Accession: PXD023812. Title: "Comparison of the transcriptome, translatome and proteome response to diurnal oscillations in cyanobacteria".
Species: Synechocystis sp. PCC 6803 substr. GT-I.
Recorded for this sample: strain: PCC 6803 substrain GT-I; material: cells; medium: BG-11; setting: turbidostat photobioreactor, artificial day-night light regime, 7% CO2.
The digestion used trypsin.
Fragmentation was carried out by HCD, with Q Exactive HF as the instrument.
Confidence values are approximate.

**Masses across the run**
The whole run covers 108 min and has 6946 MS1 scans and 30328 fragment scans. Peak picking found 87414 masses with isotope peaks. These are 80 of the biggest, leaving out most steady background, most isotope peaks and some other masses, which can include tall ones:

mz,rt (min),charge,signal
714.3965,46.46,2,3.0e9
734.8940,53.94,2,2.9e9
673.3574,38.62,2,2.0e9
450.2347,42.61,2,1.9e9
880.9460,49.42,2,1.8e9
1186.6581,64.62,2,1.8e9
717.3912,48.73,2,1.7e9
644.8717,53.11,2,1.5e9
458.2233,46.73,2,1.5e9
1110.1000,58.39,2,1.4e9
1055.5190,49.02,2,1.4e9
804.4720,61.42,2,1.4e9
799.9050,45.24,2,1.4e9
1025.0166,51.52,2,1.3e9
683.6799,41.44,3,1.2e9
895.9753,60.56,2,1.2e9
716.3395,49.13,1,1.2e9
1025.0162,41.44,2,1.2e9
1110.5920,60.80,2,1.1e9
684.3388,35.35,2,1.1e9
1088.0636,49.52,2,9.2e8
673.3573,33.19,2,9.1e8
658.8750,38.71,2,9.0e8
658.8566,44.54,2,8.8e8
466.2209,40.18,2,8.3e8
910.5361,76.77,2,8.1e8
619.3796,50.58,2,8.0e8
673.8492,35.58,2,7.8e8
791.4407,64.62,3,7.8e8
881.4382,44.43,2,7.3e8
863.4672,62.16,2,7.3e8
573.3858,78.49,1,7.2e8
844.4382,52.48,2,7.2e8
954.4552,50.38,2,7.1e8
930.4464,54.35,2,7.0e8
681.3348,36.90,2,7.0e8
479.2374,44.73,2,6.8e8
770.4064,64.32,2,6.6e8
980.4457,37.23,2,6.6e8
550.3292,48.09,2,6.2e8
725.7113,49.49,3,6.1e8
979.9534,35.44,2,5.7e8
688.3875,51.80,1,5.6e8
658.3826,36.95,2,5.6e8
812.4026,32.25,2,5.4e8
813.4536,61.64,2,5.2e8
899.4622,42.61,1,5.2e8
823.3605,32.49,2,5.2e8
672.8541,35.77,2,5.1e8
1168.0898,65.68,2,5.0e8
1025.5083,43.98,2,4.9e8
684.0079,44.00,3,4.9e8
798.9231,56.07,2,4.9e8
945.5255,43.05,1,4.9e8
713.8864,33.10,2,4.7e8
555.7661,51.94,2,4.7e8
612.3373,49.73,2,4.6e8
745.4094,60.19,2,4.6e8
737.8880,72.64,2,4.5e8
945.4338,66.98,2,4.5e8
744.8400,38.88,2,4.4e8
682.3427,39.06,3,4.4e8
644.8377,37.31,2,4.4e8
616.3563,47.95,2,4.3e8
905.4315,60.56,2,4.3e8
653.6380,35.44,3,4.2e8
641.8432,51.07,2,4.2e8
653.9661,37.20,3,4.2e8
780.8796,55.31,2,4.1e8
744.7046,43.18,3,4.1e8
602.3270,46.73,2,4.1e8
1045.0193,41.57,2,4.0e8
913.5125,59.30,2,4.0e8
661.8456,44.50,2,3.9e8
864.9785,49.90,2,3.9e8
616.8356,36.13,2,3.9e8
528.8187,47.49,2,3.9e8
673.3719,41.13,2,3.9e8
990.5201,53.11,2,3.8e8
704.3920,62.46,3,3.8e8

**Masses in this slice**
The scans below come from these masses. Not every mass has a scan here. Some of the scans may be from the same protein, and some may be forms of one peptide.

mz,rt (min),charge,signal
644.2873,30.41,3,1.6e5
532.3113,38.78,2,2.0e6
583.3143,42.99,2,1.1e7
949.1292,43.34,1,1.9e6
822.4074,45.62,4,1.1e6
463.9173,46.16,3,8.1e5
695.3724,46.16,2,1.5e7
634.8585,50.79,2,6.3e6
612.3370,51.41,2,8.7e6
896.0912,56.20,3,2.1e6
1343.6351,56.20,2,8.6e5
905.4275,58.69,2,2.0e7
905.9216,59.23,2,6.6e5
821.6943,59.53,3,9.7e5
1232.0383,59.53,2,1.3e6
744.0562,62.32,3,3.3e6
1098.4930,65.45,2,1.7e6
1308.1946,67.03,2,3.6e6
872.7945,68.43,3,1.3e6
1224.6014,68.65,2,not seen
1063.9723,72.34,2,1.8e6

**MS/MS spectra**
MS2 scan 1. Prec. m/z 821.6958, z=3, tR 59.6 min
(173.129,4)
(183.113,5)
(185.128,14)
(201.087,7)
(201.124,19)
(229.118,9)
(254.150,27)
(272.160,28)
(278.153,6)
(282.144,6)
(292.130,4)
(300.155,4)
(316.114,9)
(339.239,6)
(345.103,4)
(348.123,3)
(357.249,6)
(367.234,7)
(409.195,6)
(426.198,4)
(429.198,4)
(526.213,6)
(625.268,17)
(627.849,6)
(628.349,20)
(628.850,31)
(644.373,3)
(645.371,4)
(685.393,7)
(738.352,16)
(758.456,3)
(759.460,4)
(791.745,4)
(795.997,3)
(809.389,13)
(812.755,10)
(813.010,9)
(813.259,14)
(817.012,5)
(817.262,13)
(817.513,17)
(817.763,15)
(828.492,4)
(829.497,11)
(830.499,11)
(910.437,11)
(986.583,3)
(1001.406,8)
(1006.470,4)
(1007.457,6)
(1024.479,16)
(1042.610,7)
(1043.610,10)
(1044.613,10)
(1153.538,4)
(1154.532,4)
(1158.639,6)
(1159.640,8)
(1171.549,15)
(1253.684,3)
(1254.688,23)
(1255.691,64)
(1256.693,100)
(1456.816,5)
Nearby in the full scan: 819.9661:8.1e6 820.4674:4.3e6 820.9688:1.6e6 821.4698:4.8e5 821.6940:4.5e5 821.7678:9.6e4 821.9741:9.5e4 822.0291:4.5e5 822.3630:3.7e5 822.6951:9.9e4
Peak assignments:
y2 +MK	278.153
y3 +M	409.195
y5 +SE	625.268
y6 +I	738.352
y7 +A	809.389
y8 +T	910.437
y9 +N	1024.479
y10 +F	1171.549
b2 +EV	229.118
b3 +A	300.155
b4 +E	429.198
b9	1001.406
y9-H2O	1006.470
y9-NH3	1007.457
y10-H2O	1153.538
y10-NH3	1154.532
b3-H2O	282.144
b5-H2O	526.213
a2	201.124
a3	272.160
int. AED	316.114
int. NDD	345.103
int. SEM	348.123
Rank 1: EVAEDLNDDYQFNTAISEMMK (prob. 0.99)
From: Leucine--tRNA ligase (leuS, P73274)

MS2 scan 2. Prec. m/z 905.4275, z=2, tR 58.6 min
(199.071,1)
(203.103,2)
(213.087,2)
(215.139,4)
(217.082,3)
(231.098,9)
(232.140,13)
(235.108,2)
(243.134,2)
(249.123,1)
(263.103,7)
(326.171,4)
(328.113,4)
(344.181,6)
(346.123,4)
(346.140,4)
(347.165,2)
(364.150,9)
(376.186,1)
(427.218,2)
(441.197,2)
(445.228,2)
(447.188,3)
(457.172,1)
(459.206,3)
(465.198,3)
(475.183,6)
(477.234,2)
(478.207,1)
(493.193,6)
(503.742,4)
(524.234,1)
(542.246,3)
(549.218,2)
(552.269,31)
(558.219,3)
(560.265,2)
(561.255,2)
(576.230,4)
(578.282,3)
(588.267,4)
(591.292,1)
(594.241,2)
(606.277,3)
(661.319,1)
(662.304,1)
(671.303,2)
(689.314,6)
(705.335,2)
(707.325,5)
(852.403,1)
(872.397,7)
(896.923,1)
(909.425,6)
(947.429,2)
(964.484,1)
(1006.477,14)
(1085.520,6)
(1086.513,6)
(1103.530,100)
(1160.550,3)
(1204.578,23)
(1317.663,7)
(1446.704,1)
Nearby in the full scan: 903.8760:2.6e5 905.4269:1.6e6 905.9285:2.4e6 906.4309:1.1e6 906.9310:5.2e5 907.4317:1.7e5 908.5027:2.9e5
Peak assignments:
y2 +GR	232.140
y3 +D	347.165
y4 +M	478.207
y5 +L	591.292
y6 +N	705.335
y7 +F	852.403
y8 +G	909.425
y9 +P	1006.477
y9++	503.742
y10 +P	1103.530
y10++	552.269
y11 +T	1204.578
y12 +L	1317.663
y13 +E	1446.704
b2 +FD	263.103
b3 +T	364.150
b4 +E	493.193
b5 +L	606.277
b6 +T	707.325
y10-H2O	1085.520
y10-NH3	1086.513
b3-H2O	346.140
b4-H2O	475.183
b5-H2O	588.267
b6-H2O	689.314
a2	235.108
a4	465.198
a5	578.282
int. DT-H2O	199.071
int. TE-CO	203.103
int. TE-H2O	213.087
int. LT	215.139
int. DT	217.082
int. TE	231.098
int. EL	243.134
int. TEL-H2O	326.171
int. DTE-H2O	328.113
int. TEL	344.181
int. DTE	346.123
int. TELT	445.228
int. DTEL	459.206
Rank 1: FDTELTPPGFNLMDGR (prob. 0.99)
From: Putative thylakoid lumen peptidyl-prolyl cis-trans isomerase sll0408 (sll0408, Q55118)

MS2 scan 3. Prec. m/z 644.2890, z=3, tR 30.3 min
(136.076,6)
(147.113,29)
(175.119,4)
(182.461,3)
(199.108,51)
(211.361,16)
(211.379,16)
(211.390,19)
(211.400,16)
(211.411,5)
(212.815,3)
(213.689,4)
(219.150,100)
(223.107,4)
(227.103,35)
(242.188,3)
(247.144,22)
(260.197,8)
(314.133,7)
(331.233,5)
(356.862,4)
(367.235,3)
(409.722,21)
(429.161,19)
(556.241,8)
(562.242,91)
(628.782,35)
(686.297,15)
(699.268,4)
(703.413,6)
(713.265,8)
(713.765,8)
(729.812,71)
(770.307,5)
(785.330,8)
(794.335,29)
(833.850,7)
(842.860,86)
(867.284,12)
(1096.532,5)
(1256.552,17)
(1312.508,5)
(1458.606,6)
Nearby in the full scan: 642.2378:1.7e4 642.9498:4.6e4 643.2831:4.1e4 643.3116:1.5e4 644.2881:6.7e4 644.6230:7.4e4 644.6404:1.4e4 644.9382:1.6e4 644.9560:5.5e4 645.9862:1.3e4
Peak assignments:
y1 +K	147.113
y2 +L	260.197
y3 +A	331.233
y6 +RSE	703.413
y7++ +D	409.722
y9 +YD	1096.532
y10 +C[Carbamidomethyl]	1256.552
y10++	628.782
y11++ +N[Deamidated]	686.297
y12 +S	1458.606
y12++	729.812
y13++ +E	794.335
y14++ +P	842.860
y14+++	562.242
b2 +FV	247.144
y2-H2O	242.188
y13-H2O++	785.330
y14-H2O++	833.850
a2	219.150
int. PE-CO	199.108
int. PE	227.103
int. PES	314.133
int. PESN[Deamidated]	429.161
immonium Y	136.076
Rank 1: FVPESN[Deamidated]C[Carbamidomethyl]YDDRSEALK (prob. 0.99)
From: Bicarbonate transporter BicA (bicA, Q55415)

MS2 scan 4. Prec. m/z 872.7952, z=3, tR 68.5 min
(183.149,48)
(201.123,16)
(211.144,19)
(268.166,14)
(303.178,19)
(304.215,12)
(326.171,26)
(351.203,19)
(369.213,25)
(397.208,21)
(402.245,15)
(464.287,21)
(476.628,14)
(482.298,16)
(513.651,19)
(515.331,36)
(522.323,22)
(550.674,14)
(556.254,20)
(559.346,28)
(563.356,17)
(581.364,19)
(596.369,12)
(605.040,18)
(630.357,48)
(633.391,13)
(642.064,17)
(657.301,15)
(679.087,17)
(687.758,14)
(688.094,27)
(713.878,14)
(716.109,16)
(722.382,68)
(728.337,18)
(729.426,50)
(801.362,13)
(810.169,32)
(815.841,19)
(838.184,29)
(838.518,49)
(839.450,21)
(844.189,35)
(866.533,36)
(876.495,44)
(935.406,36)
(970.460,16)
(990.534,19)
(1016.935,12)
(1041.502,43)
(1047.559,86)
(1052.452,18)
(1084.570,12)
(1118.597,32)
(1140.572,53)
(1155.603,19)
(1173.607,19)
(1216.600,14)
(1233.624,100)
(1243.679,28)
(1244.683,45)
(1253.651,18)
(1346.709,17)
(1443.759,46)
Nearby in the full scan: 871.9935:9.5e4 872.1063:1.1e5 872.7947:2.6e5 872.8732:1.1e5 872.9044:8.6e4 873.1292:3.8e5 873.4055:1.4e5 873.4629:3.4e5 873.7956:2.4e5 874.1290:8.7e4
Peak assignments:
y2 +QR	303.178
y3 +V	402.245
y4 +L	515.331
y5 +D	630.357
y6 +V	729.426
y7 +F	876.495
y8 +N	990.534
y9 +G	1047.559
y10 +A	1118.597
y11 +N[Deamidated]	1233.624
y12 +I	1346.709
y13 +P	1443.759
y13++	722.382
b3 +GPL	268.166
b4 +T	369.213
b5 +I	482.298
b6 +V	581.364
b12	1173.607
y11-NH3	1216.600
b4-H2O	351.203
b5-H2O	464.287
b6-H2O	563.356
b11-H2O	1084.570
b12-H2O	1155.603
int. PL-CO	183.149
int. PL	211.144
int. PIN[Deamidated]	326.171
int. APIN[Deamidated]	397.208
Rank 1: GPLTIVVDGYSAPIN[Deamidated]AGNFVDLVQR (prob. 0.99)
From: Putative thylakoid lumen peptidyl-prolyl cis-trans isomerase sll0408 (sll0408, Q55118)

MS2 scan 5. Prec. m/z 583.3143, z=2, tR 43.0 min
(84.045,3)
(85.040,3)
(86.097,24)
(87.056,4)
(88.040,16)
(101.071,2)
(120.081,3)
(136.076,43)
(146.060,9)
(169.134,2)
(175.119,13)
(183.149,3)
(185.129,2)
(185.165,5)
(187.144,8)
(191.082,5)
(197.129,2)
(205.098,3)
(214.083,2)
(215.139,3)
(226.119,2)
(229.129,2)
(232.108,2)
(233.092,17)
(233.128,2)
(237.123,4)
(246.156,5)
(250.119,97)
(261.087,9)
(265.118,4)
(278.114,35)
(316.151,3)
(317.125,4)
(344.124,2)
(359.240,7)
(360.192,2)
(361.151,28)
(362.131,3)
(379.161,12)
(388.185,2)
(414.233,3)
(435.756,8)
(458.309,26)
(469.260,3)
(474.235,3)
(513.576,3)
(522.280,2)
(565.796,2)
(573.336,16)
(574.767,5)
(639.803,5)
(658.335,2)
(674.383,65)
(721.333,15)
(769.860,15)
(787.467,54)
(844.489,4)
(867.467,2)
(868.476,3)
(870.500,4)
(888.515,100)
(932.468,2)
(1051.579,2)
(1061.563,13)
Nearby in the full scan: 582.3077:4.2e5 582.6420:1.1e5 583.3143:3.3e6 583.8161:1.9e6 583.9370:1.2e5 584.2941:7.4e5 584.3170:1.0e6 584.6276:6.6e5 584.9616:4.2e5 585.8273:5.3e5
Peak assignments:
y1 +R	175.119
y2 +A	246.156
y3 +I	359.240
y4 +V	458.309
y5 +D	573.336
y6 +T	674.383
y7 +I	787.467
y8 +T	888.515
y9 +Y	1051.579
b2 +NY	278.114
b3 +T	379.161
y2-NH3	229.129
y8-H2O	870.500
y8-H2O++	435.756
b2-NH3	261.087
b3-H2O	361.151
b3-NH3	362.131
b4-H2O	474.235
a1	87.056
a2	250.119
int. IA	185.129
int. TI-CO	187.144
int. TI-H2O	197.129
int. TI	215.139
int. YT-CO	237.123
int. YT	265.118
int. TDV	316.151
immonium L/I	86.097
immonium D	88.040
immonium Y	136.076
Rank 1: NYTITDVIAR (prob. 0.99)
From: Leucine--tRNA ligase (leuS, P73274)

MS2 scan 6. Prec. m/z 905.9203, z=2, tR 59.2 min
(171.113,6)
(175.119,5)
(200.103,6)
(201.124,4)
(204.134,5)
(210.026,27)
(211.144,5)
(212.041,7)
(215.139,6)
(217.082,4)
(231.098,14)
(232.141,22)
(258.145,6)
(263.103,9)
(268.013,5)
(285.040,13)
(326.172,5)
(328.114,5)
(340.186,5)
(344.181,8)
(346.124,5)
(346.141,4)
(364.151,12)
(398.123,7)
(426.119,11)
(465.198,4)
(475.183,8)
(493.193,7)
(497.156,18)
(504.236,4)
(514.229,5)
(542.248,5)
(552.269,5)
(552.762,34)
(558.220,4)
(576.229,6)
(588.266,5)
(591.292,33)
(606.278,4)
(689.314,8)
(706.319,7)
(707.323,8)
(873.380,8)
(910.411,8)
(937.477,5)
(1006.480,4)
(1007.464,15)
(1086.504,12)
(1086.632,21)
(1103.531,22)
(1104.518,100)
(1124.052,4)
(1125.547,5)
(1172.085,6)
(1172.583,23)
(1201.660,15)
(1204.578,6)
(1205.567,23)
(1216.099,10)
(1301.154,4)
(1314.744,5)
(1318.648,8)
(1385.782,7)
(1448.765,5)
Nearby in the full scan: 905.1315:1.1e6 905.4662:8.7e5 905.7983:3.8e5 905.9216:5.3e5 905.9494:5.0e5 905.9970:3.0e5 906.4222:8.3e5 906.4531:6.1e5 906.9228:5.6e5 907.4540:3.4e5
Against scan 2, this peptide measures about 0.99 Da heavier. The peaks in common include that scan's b2, b3, b4, b5, b6, y2 and y5. Shifted by that mass, divided by the ion's charge: scan 2's y6 to 706.319, y8 to 910.411, y9 to 1007.464, y9++ to 504.236, y10 to 1104.518.
Peak assignments:
y1 +R	175.119
y2 +G	232.141
y5 +LMD	591.292
y6 +N[Deamidated]	706.319
y8 +GF	910.411
y9 +P	1007.464
y9++	504.236
y10 +P	1104.518
y10++	552.762
y11 +T	1205.567
y12 +L	1318.648
b2 +FD	263.103
b3 +T	364.151
b4 +E	493.193
b5 +L	606.278
b6 +T	707.323
y10-H2O	1086.504
b3-H2O	346.141
b4-H2O	475.183
b5-H2O	588.266
b6-H2O	689.314
a4	465.198
int. LT	215.139
int. DT	217.082
int. TE	231.098
int. TEL-H2O	326.172
int. DTE-H2O	328.114
int. TEL	344.181
int. DTE	346.124
int. PPGFN[Deamidated]	514.229
Rank 1: FDTELTPPGFN[Deamidated]LMDGR (prob. 0.99)
From: Putative thylakoid lumen peptidyl-prolyl cis-trans isomerase sll0408 (sll0408, Q55118)

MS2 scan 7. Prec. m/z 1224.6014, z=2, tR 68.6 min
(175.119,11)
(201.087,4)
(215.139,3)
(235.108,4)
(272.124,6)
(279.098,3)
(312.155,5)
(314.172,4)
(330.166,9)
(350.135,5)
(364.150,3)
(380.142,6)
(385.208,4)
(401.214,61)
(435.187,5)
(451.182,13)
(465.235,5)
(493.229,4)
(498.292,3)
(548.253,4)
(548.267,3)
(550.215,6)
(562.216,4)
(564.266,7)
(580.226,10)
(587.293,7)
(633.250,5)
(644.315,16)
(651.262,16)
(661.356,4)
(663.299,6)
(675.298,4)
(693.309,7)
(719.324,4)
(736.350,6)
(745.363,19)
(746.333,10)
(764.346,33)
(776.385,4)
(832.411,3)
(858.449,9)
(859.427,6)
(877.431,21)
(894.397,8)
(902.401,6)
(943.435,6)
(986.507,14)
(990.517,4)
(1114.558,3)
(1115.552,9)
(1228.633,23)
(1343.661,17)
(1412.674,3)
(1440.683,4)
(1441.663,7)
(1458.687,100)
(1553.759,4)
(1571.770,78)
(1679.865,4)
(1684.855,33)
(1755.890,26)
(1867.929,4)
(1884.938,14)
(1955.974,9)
Peak assignments:
y1 +R	175.119
y3 +PE	401.214
y4 +W	587.293
y5 +G	644.315
y6 +T	745.363
y7 +L	858.449
y8 +Q	986.507
y9 +E	1115.552
y10 +L	1228.633
y11 +D	1343.661
y12 +N[Deamidated]	1458.687
y13 +L	1571.770
y14 +L	1684.855
y15 +A	1755.890
y16 +E	1884.938
y17 +A	1955.974
b2 +IT	215.139
b3 +D	330.166
b4 +Y	493.229
b5 +A	564.266
b6 +E	693.309
b7 +A	764.346
b8 +L	877.431
b9 +L	990.517
y12-H2O	1440.683
y12-NH3	1441.663
y13-H2O	1553.759
b3-H2O	312.155
b6-H2O	675.298
b7-H2O	746.333
b8-H2O	859.427
a4	465.235
a7	736.350
int. AE	201.087
int. YA	235.108
int. AEA	272.124
int. DY	279.098
int. EAL	314.172
int. DYA	350.135
int. YAE	364.150
int. TDY	380.142
int. AEAL	385.208
int. YAEA	435.187
int. TDYA	451.182
Rank 1: ITDYAEALLN[Deamidated]DLEQLTGWPER (prob. 0.99)
From: Leucine--tRNA ligase (leuS, P73274)

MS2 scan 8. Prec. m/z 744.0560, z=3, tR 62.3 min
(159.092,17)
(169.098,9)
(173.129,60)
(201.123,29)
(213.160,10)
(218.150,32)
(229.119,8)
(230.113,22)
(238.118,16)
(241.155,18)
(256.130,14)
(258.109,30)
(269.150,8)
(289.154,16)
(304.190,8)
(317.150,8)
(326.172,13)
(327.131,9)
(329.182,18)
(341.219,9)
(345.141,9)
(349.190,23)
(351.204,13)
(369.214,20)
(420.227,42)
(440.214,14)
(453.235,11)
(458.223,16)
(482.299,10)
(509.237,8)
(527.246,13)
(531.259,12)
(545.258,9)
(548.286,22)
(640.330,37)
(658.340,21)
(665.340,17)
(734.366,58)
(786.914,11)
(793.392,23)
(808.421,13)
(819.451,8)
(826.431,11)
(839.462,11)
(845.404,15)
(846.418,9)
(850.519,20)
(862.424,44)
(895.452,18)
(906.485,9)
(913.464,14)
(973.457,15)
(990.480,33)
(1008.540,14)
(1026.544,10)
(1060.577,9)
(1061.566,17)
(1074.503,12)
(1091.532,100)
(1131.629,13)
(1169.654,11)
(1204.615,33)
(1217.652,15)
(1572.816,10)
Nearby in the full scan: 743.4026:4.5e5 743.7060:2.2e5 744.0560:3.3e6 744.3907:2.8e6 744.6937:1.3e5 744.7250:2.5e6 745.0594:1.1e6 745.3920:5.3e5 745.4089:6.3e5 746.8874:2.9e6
Peak assignments:
y2 +AK	218.150
y3 +M	349.190
y4 +A	420.227
y5 +Q	548.286
y6 +W	734.366
y7 +Q	862.424
y8 +Q	990.480
y9 +T	1091.532
y10 +I	1204.615
y14	1572.816
y14++	786.914
b2 +SL	201.123
b3 +Q	329.182
b4 +E	458.223
b5 +S	545.258
b6 +L	658.340
b8 +PA	826.431
b9 +S	913.464
b10 +L	1026.544
y5-NH3	531.259
y7-NH3	845.404
y8-NH3	973.457
y9-NH3	1074.503
b4-H2O	440.214
b5-H2O	527.246
b6-H2O	640.330
b8-H2O	808.421
b9-H2O	895.452
b10-H2O	1008.540
a2	173.129
int. PA	169.098
int. TQ	230.113
int. PAS-H2O	238.118
int. PAS	256.130
int. QE	258.109
int. QES-H2O	327.131
int. QES	345.141
int. SLPA	369.214
int. PASLI	482.299
immonium W	159.092
Rank 1: SLQESLPASLITQQWQAMAK (prob. 0.99)
From: Slr1932 protein (slr1932, P74484)

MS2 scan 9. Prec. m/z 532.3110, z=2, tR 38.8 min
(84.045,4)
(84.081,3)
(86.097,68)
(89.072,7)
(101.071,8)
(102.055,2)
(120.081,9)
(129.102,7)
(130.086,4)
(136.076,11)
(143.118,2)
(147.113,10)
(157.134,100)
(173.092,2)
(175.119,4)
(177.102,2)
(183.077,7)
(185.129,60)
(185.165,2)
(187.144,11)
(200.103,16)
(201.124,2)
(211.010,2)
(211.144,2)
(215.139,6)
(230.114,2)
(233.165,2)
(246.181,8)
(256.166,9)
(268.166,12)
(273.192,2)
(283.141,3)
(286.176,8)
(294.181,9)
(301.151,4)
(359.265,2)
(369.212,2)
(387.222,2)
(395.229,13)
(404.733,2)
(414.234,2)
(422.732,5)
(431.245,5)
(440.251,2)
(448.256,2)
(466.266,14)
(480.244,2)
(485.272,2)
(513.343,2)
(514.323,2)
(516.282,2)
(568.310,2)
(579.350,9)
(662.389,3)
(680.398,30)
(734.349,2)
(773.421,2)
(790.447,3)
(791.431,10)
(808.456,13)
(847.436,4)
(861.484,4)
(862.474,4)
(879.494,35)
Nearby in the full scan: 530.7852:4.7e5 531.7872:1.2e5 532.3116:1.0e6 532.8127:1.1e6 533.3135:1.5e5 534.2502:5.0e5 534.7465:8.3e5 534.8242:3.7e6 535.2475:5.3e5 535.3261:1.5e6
Peak assignments:
y1 +K	147.113
y2 +F	294.181
y3 +T	395.229
y4 +A	466.266
y5 +I	579.350
y6 +T	680.398
y7 +Q	808.456
y7++	404.733
y8 +A	879.494
y8++	440.251
b2 +AL	185.129
b3 +A	256.166
b5 +QT	485.272
y1-H2O	129.102
y1-NH3	130.086
y4-H2O	448.256
y6-H2O	662.389
y7-H2O	790.447
y7-NH3	791.431
y8-H2O	861.484
y8-NH3	862.474
y8-H2O++	431.245
a2	157.134
int. AT	173.092
int. TI-CO	187.144
int. AQ	200.103
int. TI	215.139
int. QT	230.114
int. TIA-H2O	268.166
int. AQT-H2O	283.141
int. TIA	286.176
int. AQT	301.151
int. TIAT	387.222
int. LAQT	414.234
immonium Q-NH3	84.045
immonium K-NH3	84.081
immonium L/I	86.097
immonium Q	101.071
immonium F	120.081
Rank 1: ALAQTIATFK (prob. 0.99)
From: Chloroplast membrane-associated 30 kD protein (im30, P74717)

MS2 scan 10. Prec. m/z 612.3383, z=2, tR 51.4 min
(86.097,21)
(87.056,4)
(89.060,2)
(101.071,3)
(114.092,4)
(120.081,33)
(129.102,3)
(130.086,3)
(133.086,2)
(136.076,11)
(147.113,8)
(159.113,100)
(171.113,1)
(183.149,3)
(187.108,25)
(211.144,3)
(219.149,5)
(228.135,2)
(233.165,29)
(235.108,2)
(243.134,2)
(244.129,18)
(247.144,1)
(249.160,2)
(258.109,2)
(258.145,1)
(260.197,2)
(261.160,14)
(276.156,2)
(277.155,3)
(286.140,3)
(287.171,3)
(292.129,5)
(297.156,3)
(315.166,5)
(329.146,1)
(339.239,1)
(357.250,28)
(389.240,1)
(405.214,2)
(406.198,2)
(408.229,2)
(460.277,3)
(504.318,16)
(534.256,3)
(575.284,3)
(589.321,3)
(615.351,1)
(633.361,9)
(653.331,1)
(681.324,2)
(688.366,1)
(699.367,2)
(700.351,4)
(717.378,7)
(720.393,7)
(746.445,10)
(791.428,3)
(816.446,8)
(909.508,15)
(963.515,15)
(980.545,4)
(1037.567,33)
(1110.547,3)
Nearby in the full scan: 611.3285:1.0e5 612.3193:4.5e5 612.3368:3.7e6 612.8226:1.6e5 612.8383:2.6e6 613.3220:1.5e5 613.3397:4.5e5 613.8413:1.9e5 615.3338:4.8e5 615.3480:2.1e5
Peak assignments:
y1 +K	147.113
y2 +I	260.197
y3 +P	357.250
y4 +F	504.318
y5 +E	633.361
y6 +L	746.445
y7 +Y	909.508
y8 +A	980.545
y9 +G	1037.567
b2 +SV	187.108
b3 +G	244.129
b4 +A	315.166
y1-H2O	129.102
y1-NH3	130.086
y3-H2O	339.239
y5-H2O	615.351
y8-NH3	963.515
b4-H2O	297.156
a2	159.113
a4	287.171
int. PI-CO	183.149
int. PI	211.144
int. VGA	228.135
int. AY	235.108
int. LE	243.134
int. YL-CO	249.160
int. YL	277.155
int. GAY	292.129
int. GAYL	405.214
int. YLE	406.198
immonium L/I	86.097
immonium F	120.081
immonium Y	136.076
Rank 1: SVGAYLEFPIK (prob. 0.99)
From: Leucine--tRNA ligase (leuS, P73274)
Looks chimeric with: FLFVQEAIEK (2+), giving b2 261.160, y2 276.156, y3 389.240, b3 408.229, y4 460.277, y5 589.321, y6 717.378, y7 816.446

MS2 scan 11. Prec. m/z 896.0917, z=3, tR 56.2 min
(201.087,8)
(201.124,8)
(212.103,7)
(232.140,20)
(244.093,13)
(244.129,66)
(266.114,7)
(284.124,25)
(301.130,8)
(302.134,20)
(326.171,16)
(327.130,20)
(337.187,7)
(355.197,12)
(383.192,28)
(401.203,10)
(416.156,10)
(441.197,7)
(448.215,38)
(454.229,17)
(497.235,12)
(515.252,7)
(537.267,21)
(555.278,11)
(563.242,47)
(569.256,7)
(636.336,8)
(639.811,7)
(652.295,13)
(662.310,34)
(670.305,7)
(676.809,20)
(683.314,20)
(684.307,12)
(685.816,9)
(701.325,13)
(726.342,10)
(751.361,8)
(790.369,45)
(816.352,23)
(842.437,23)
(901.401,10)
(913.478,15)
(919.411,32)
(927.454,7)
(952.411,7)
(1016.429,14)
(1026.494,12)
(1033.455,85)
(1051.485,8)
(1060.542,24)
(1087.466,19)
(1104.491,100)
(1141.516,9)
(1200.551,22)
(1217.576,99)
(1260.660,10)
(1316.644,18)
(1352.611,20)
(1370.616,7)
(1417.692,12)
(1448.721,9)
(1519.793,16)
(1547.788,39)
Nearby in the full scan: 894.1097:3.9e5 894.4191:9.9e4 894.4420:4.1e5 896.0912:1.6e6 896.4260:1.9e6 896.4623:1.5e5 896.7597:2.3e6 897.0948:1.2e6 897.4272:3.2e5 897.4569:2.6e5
Peak assignments:
y2 +GR	232.140
y4 +SE	448.215
y5 +D	563.242
y6 +V	662.310
y7 +Q	790.369
y8 +E	919.411
y9 +N	1033.455
y10 +A	1104.491
y11 +L	1217.576
y12 +V	1316.644
y13 +T	1417.692
b2 +EA	201.087
b3 +T	302.134
b4 +V	401.203
b6 +NW	701.325
b7 +D	816.352
b9 +PI	1026.494
b10 +D	1141.516
b12 +QT	1370.616
y8-H2O	901.401
y9-NH3	1016.429
y10-NH3	1087.466
y11-NH3	1200.551
y17-NH3++	927.454
b3-H2O	284.124
b4-H2O	383.192
b5-H2O	497.235
b6-H2O	683.314
b12-H2O	1352.611
int. TV	201.124
int. DQ	244.093
int. NW	301.130
int. DPI	326.171
int. NWD	416.156
int. DPID	441.197
int. PIDQ	454.229
int. PIDQT	555.278
Rank 1: EATVNWDPIDQTVLANEQVDSEGR (prob. 0.99)
From: Leucine--tRNA ligase (leuS, P73274)

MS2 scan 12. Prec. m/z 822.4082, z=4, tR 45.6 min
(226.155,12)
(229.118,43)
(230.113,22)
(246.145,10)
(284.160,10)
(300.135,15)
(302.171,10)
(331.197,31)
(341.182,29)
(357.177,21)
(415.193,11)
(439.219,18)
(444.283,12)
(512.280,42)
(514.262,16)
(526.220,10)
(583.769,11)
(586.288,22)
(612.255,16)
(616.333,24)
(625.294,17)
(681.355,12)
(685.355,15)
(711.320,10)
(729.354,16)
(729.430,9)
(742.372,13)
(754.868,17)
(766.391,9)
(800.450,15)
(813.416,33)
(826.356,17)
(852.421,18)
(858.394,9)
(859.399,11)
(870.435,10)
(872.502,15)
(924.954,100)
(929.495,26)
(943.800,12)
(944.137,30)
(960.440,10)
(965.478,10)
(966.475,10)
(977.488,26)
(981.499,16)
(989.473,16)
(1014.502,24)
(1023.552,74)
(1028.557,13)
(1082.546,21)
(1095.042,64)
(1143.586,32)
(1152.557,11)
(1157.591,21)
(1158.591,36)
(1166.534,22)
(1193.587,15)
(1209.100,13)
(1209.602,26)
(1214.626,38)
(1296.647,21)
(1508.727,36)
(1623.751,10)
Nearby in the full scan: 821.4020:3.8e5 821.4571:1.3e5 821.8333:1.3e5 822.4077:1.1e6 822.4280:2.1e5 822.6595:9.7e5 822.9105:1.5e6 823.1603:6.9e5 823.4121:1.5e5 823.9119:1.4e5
Peak assignments:
y3 +YEK	439.219
y4 +F	586.288
y5 +V	685.355
y6 +Q	813.416
y8 +PL	1023.552
y8++	512.280
y11 +SGE	1296.647
y13 +PD	1508.727
y13++	754.868
y14 +D	1623.751
y16++ +PK	924.954
y19++ +PKD	1095.042
y20++ +D	1152.557
y21++ +I	1209.100
y25+++	943.800
y26+++ +T	977.488
b2 +DL	229.118
b3 +Q	357.177
b8	870.435
b6-H2O	625.294
b8-H2O	852.421
int. PK	226.155
int. QT	230.113
int. DPK	341.182
int. QTGQ	415.193
int. PKDPKD	681.355
y25+++ iso1	944.137
y21++ iso1	1209.602
Rank 1: DLQTGQQVIDPKDPKDPDSGEPLQVFYEK (prob. 0.98)
From: Leucine--tRNA ligase (leuS, P73274)

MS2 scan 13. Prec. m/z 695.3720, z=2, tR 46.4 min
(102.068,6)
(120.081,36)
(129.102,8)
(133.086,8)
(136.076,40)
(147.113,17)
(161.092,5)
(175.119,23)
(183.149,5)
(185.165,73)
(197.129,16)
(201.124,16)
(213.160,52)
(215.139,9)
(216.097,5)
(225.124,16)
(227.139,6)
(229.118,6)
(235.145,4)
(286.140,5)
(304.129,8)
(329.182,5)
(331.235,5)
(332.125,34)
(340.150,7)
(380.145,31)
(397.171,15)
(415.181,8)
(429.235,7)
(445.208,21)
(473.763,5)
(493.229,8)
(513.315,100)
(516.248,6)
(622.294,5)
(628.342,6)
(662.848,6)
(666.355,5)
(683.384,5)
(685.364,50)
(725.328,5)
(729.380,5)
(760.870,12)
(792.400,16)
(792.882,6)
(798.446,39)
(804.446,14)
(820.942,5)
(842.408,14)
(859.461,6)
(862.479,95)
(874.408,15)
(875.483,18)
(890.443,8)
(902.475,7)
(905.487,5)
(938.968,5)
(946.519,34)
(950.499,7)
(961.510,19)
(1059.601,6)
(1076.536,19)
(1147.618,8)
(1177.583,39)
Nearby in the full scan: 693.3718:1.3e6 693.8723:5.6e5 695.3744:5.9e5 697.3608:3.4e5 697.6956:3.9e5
Peak assignments:
y1 +R	175.119
y5	513.315
y6 +D	628.342
y7 +G	685.364
y8 +I	798.446
y9 +Y	961.510
y10 +D	1076.536
y11 +T	1177.583
b2 +LV	213.160
b4 +TD	429.235
a2	185.165
int. VT	201.124
int. IGD	286.140
int. TDY	380.145
int. TDYI	493.229
immonium Y	136.076
Rank 1: LVTDYIGDPAGIR (prob. 0.99)
From: Leucine--tRNA ligase (leuS, P73274)

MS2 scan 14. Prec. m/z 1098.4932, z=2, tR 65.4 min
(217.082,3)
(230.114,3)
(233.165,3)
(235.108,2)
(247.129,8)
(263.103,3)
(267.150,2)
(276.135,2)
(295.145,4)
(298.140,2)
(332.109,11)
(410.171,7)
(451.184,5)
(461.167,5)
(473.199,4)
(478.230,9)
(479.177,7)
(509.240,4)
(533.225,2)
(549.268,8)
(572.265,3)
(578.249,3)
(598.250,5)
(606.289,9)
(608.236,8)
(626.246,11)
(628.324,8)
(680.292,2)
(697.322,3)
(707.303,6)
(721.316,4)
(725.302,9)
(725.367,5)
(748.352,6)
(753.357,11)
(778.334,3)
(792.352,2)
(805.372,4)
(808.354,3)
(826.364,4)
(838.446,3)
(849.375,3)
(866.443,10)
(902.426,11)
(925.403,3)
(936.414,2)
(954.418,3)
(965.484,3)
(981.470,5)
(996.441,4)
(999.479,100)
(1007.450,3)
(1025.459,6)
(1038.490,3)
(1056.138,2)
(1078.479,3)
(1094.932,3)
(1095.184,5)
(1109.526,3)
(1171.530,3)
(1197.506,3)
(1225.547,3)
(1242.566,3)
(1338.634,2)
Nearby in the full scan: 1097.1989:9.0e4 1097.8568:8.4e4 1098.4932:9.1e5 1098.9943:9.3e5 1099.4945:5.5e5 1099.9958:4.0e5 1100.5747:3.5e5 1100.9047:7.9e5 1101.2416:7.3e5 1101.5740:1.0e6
Peak assignments:
y2 +ID	247.129
y7	748.352
y8 +G	805.372
y9 +P	902.426
y10 +P	999.479
y12 +GD	1171.530
y13 +A	1242.566
b2 +SE	217.082
b3 +D	332.109
b4 +F	479.177
b5 +F	626.246
b7 +VT	826.364
b8 +Q	954.418
b9 +A	1025.459
b11 +GD	1197.506
y10-H2O	981.470
b4-H2O	461.167
b5-H2O	608.236
b6-H2O	707.303
b7-H2O	808.354
b8-H2O	936.414
b9-H2O	1007.450
a4	451.184
a5	598.250
int. TQ	230.114
int. DF-CO	235.108
int. DF	263.103
int. FF-CO	267.150
int. AGF	276.135
int. FF	295.145
int. PEA	298.140
int. DFF	410.171
int. PPGPE	478.230
int. DFFV	509.240
int. PPGPEA	549.268
Rank 1: SEDFFVTQAGDPPGPEAGFID (prob. 0.99)
From: Putative thylakoid lumen peptidyl-prolyl cis-trans isomerase sll0408 (sll0408, Q55118)

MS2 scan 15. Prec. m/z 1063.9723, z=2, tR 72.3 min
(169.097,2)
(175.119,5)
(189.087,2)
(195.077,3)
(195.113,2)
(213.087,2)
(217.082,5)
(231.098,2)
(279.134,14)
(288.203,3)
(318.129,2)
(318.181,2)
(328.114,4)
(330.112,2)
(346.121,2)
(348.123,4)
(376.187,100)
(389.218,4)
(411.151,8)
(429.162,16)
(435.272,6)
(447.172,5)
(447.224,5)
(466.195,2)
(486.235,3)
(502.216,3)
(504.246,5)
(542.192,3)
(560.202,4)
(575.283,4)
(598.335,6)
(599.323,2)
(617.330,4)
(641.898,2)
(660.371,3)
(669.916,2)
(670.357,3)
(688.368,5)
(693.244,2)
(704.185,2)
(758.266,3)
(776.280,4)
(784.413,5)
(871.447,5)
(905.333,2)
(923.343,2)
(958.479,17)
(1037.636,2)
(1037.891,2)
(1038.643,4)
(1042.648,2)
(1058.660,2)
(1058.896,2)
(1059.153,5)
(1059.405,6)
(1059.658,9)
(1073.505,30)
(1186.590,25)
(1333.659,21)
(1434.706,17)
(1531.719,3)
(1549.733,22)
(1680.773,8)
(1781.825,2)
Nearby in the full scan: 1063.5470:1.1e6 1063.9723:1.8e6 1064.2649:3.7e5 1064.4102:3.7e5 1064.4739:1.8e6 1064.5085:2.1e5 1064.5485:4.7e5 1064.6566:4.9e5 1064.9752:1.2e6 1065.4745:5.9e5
Peak assignments:
y1 +R	175.119
y2 +L	288.203
y3 +F	435.272
y4 +Y	598.335
y5 +W	784.413
y6 +S	871.447
y7 +S	958.479
y8 +D	1073.505
y9 +I	1186.590
y10 +F	1333.659
y11 +T	1434.706
y12 +D	1549.733
y13 +M	1680.773
y14 +T	1781.825
b2 +ET	231.098
b3 +D	346.121
b4 +T	447.172
b6 +MD	693.244
y12-H2O	1531.719
b2-H2O	213.087
b3-H2O	328.114
b4-H2O	429.162
b5-H2O	560.202
b7-H2O	776.280
b8-H2O	923.343
a3	318.129
int. TD-CO	189.087
int. TD	217.082
int. DTM-H2O	330.112
int. DTM	348.123
int. FID	376.187
Rank 1: ETDTMDTFIDSSWYFLR (prob. 0.99)
From: Leucine--tRNA ligase (leuS, P73274)

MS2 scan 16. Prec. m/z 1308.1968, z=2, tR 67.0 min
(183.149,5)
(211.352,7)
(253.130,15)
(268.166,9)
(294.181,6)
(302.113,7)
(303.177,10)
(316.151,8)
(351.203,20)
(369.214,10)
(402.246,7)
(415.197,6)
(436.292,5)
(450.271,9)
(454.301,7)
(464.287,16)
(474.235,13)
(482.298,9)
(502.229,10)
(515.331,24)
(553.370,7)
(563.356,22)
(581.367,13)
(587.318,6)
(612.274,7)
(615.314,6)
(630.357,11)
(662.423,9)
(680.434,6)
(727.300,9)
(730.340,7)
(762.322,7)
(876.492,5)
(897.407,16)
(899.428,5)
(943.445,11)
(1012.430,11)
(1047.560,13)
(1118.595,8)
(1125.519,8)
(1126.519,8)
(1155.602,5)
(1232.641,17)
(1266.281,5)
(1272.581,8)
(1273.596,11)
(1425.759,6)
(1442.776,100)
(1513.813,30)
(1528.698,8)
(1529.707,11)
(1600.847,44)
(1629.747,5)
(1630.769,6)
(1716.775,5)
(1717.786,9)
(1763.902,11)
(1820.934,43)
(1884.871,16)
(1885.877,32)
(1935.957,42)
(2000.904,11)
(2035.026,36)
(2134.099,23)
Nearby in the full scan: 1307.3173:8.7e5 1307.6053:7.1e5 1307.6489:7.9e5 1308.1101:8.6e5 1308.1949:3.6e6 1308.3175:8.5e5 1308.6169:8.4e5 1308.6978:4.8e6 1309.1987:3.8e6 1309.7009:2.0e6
Compared with scan 4, the neutral mass is about 0.98 Da lighter. The peaks in common include scan 4's b6, y2, y3, y4, y5, y7, y9 and y10. Shifted by that mass: that scan's y11 to 1232.641, y13 to 1442.776.
Peak assignments:
y2 +QR	303.177
y3 +V	402.246
y4 +L	515.331
y5 +D	630.357
y7 +FV	876.492
y9 +GN	1047.560
y10 +A	1118.595
y11 +N	1232.641
y13 +PI	1442.776
y14 +A	1513.813
y15 +S	1600.847
y16 +Y	1763.902
y17 +G	1820.934
y18 +D	1935.957
y19 +V	2035.026
y20 +V	2134.099
b3 +GPL	268.166
b4 +T	369.214
b5 +I	482.298
b6 +V	581.367
b7 +V	680.434
y13-NH3	1425.759
b4-H2O	351.203
b5-H2O	464.287
b6-H2O	563.356
b7-H2O	662.423
b12-H2O	1155.602
a5	454.301
a6	553.370
Rank 1: GPLTIVVDGYSAPINAGNFVDLVQR (prob. 0.99)
From: Putative thylakoid lumen peptidyl-prolyl cis-trans isomerase sll0408 (sll0408, Q55118)

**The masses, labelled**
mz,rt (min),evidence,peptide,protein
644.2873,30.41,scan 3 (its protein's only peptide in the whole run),FVPESN[Deamidated]C[Carbamidomethyl]YDDRSEALK,bicA (rests on one peptide)
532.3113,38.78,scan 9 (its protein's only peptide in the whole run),ALAQTIATFK,im30 (rests on one peptide)
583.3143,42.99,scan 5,NYTITDVIAR,leuS
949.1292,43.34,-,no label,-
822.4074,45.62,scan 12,DLQTGQQVIDPKDPKDPDSGEPLQVFYEK,leuS
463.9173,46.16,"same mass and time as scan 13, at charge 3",LVTDYIGDPAGIR,leuS
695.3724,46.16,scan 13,LVTDYIGDPAGIR,leuS
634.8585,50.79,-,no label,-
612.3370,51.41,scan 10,SVGAYLEFPIK,leuS
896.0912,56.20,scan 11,EATVNWDPIDQTVLANEQVDSEGR,leuS
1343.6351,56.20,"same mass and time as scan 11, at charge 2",EATVNWDPIDQTVLANEQVDSEGR,leuS
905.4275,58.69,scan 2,FDTELTPPGFNLMDGR,sll0408
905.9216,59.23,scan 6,FDTELTPPGFN[Deamidated]LMDGR,sll0408
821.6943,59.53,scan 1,EVAEDLNDDYQFNTAISEMMK,leuS
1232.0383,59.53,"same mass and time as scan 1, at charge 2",EVAEDLNDDYQFNTAISEMMK,leuS
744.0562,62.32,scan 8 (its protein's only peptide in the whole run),SLQESLPASLITQQWQAMAK,Slr1932 protein (P74484) (rests on one peptide)
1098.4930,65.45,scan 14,SEDFFVTQAGDPPGPEAGFID,sll0408
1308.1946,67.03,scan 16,GPLTIVVDGYSAPINAGNFVDLVQR,sll0408
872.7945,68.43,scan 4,GPLTIVVDGYSAPIN[Deamidated]AGNFVDLVQR,sll0408
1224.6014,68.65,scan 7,ITDYAEALLN[Deamidated]DLEQLTGWPER,leuS
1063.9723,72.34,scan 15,ETDTMDTFIDSSWYFLR,leuS

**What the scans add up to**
- Scans 1, 5, 7, 10, 11, 12, 13 and 15: 8 peptides of Leucine--tRNA ligase (leuS, P73274). These scans cover residues 55-64, 153-176, 196-216, 228-238, 493-509, 594-622, 679-691 and 722-742 of its 869 residues.
- Scans 2, 4, 6, 14 and 16: 3 peptides of Putative thylakoid lumen peptidyl-prolyl cis-trans isomerase sll0408 (sll0408, Q55118). These scans cover residues 201-225, 236-256 and 324-339 of its 379 residues.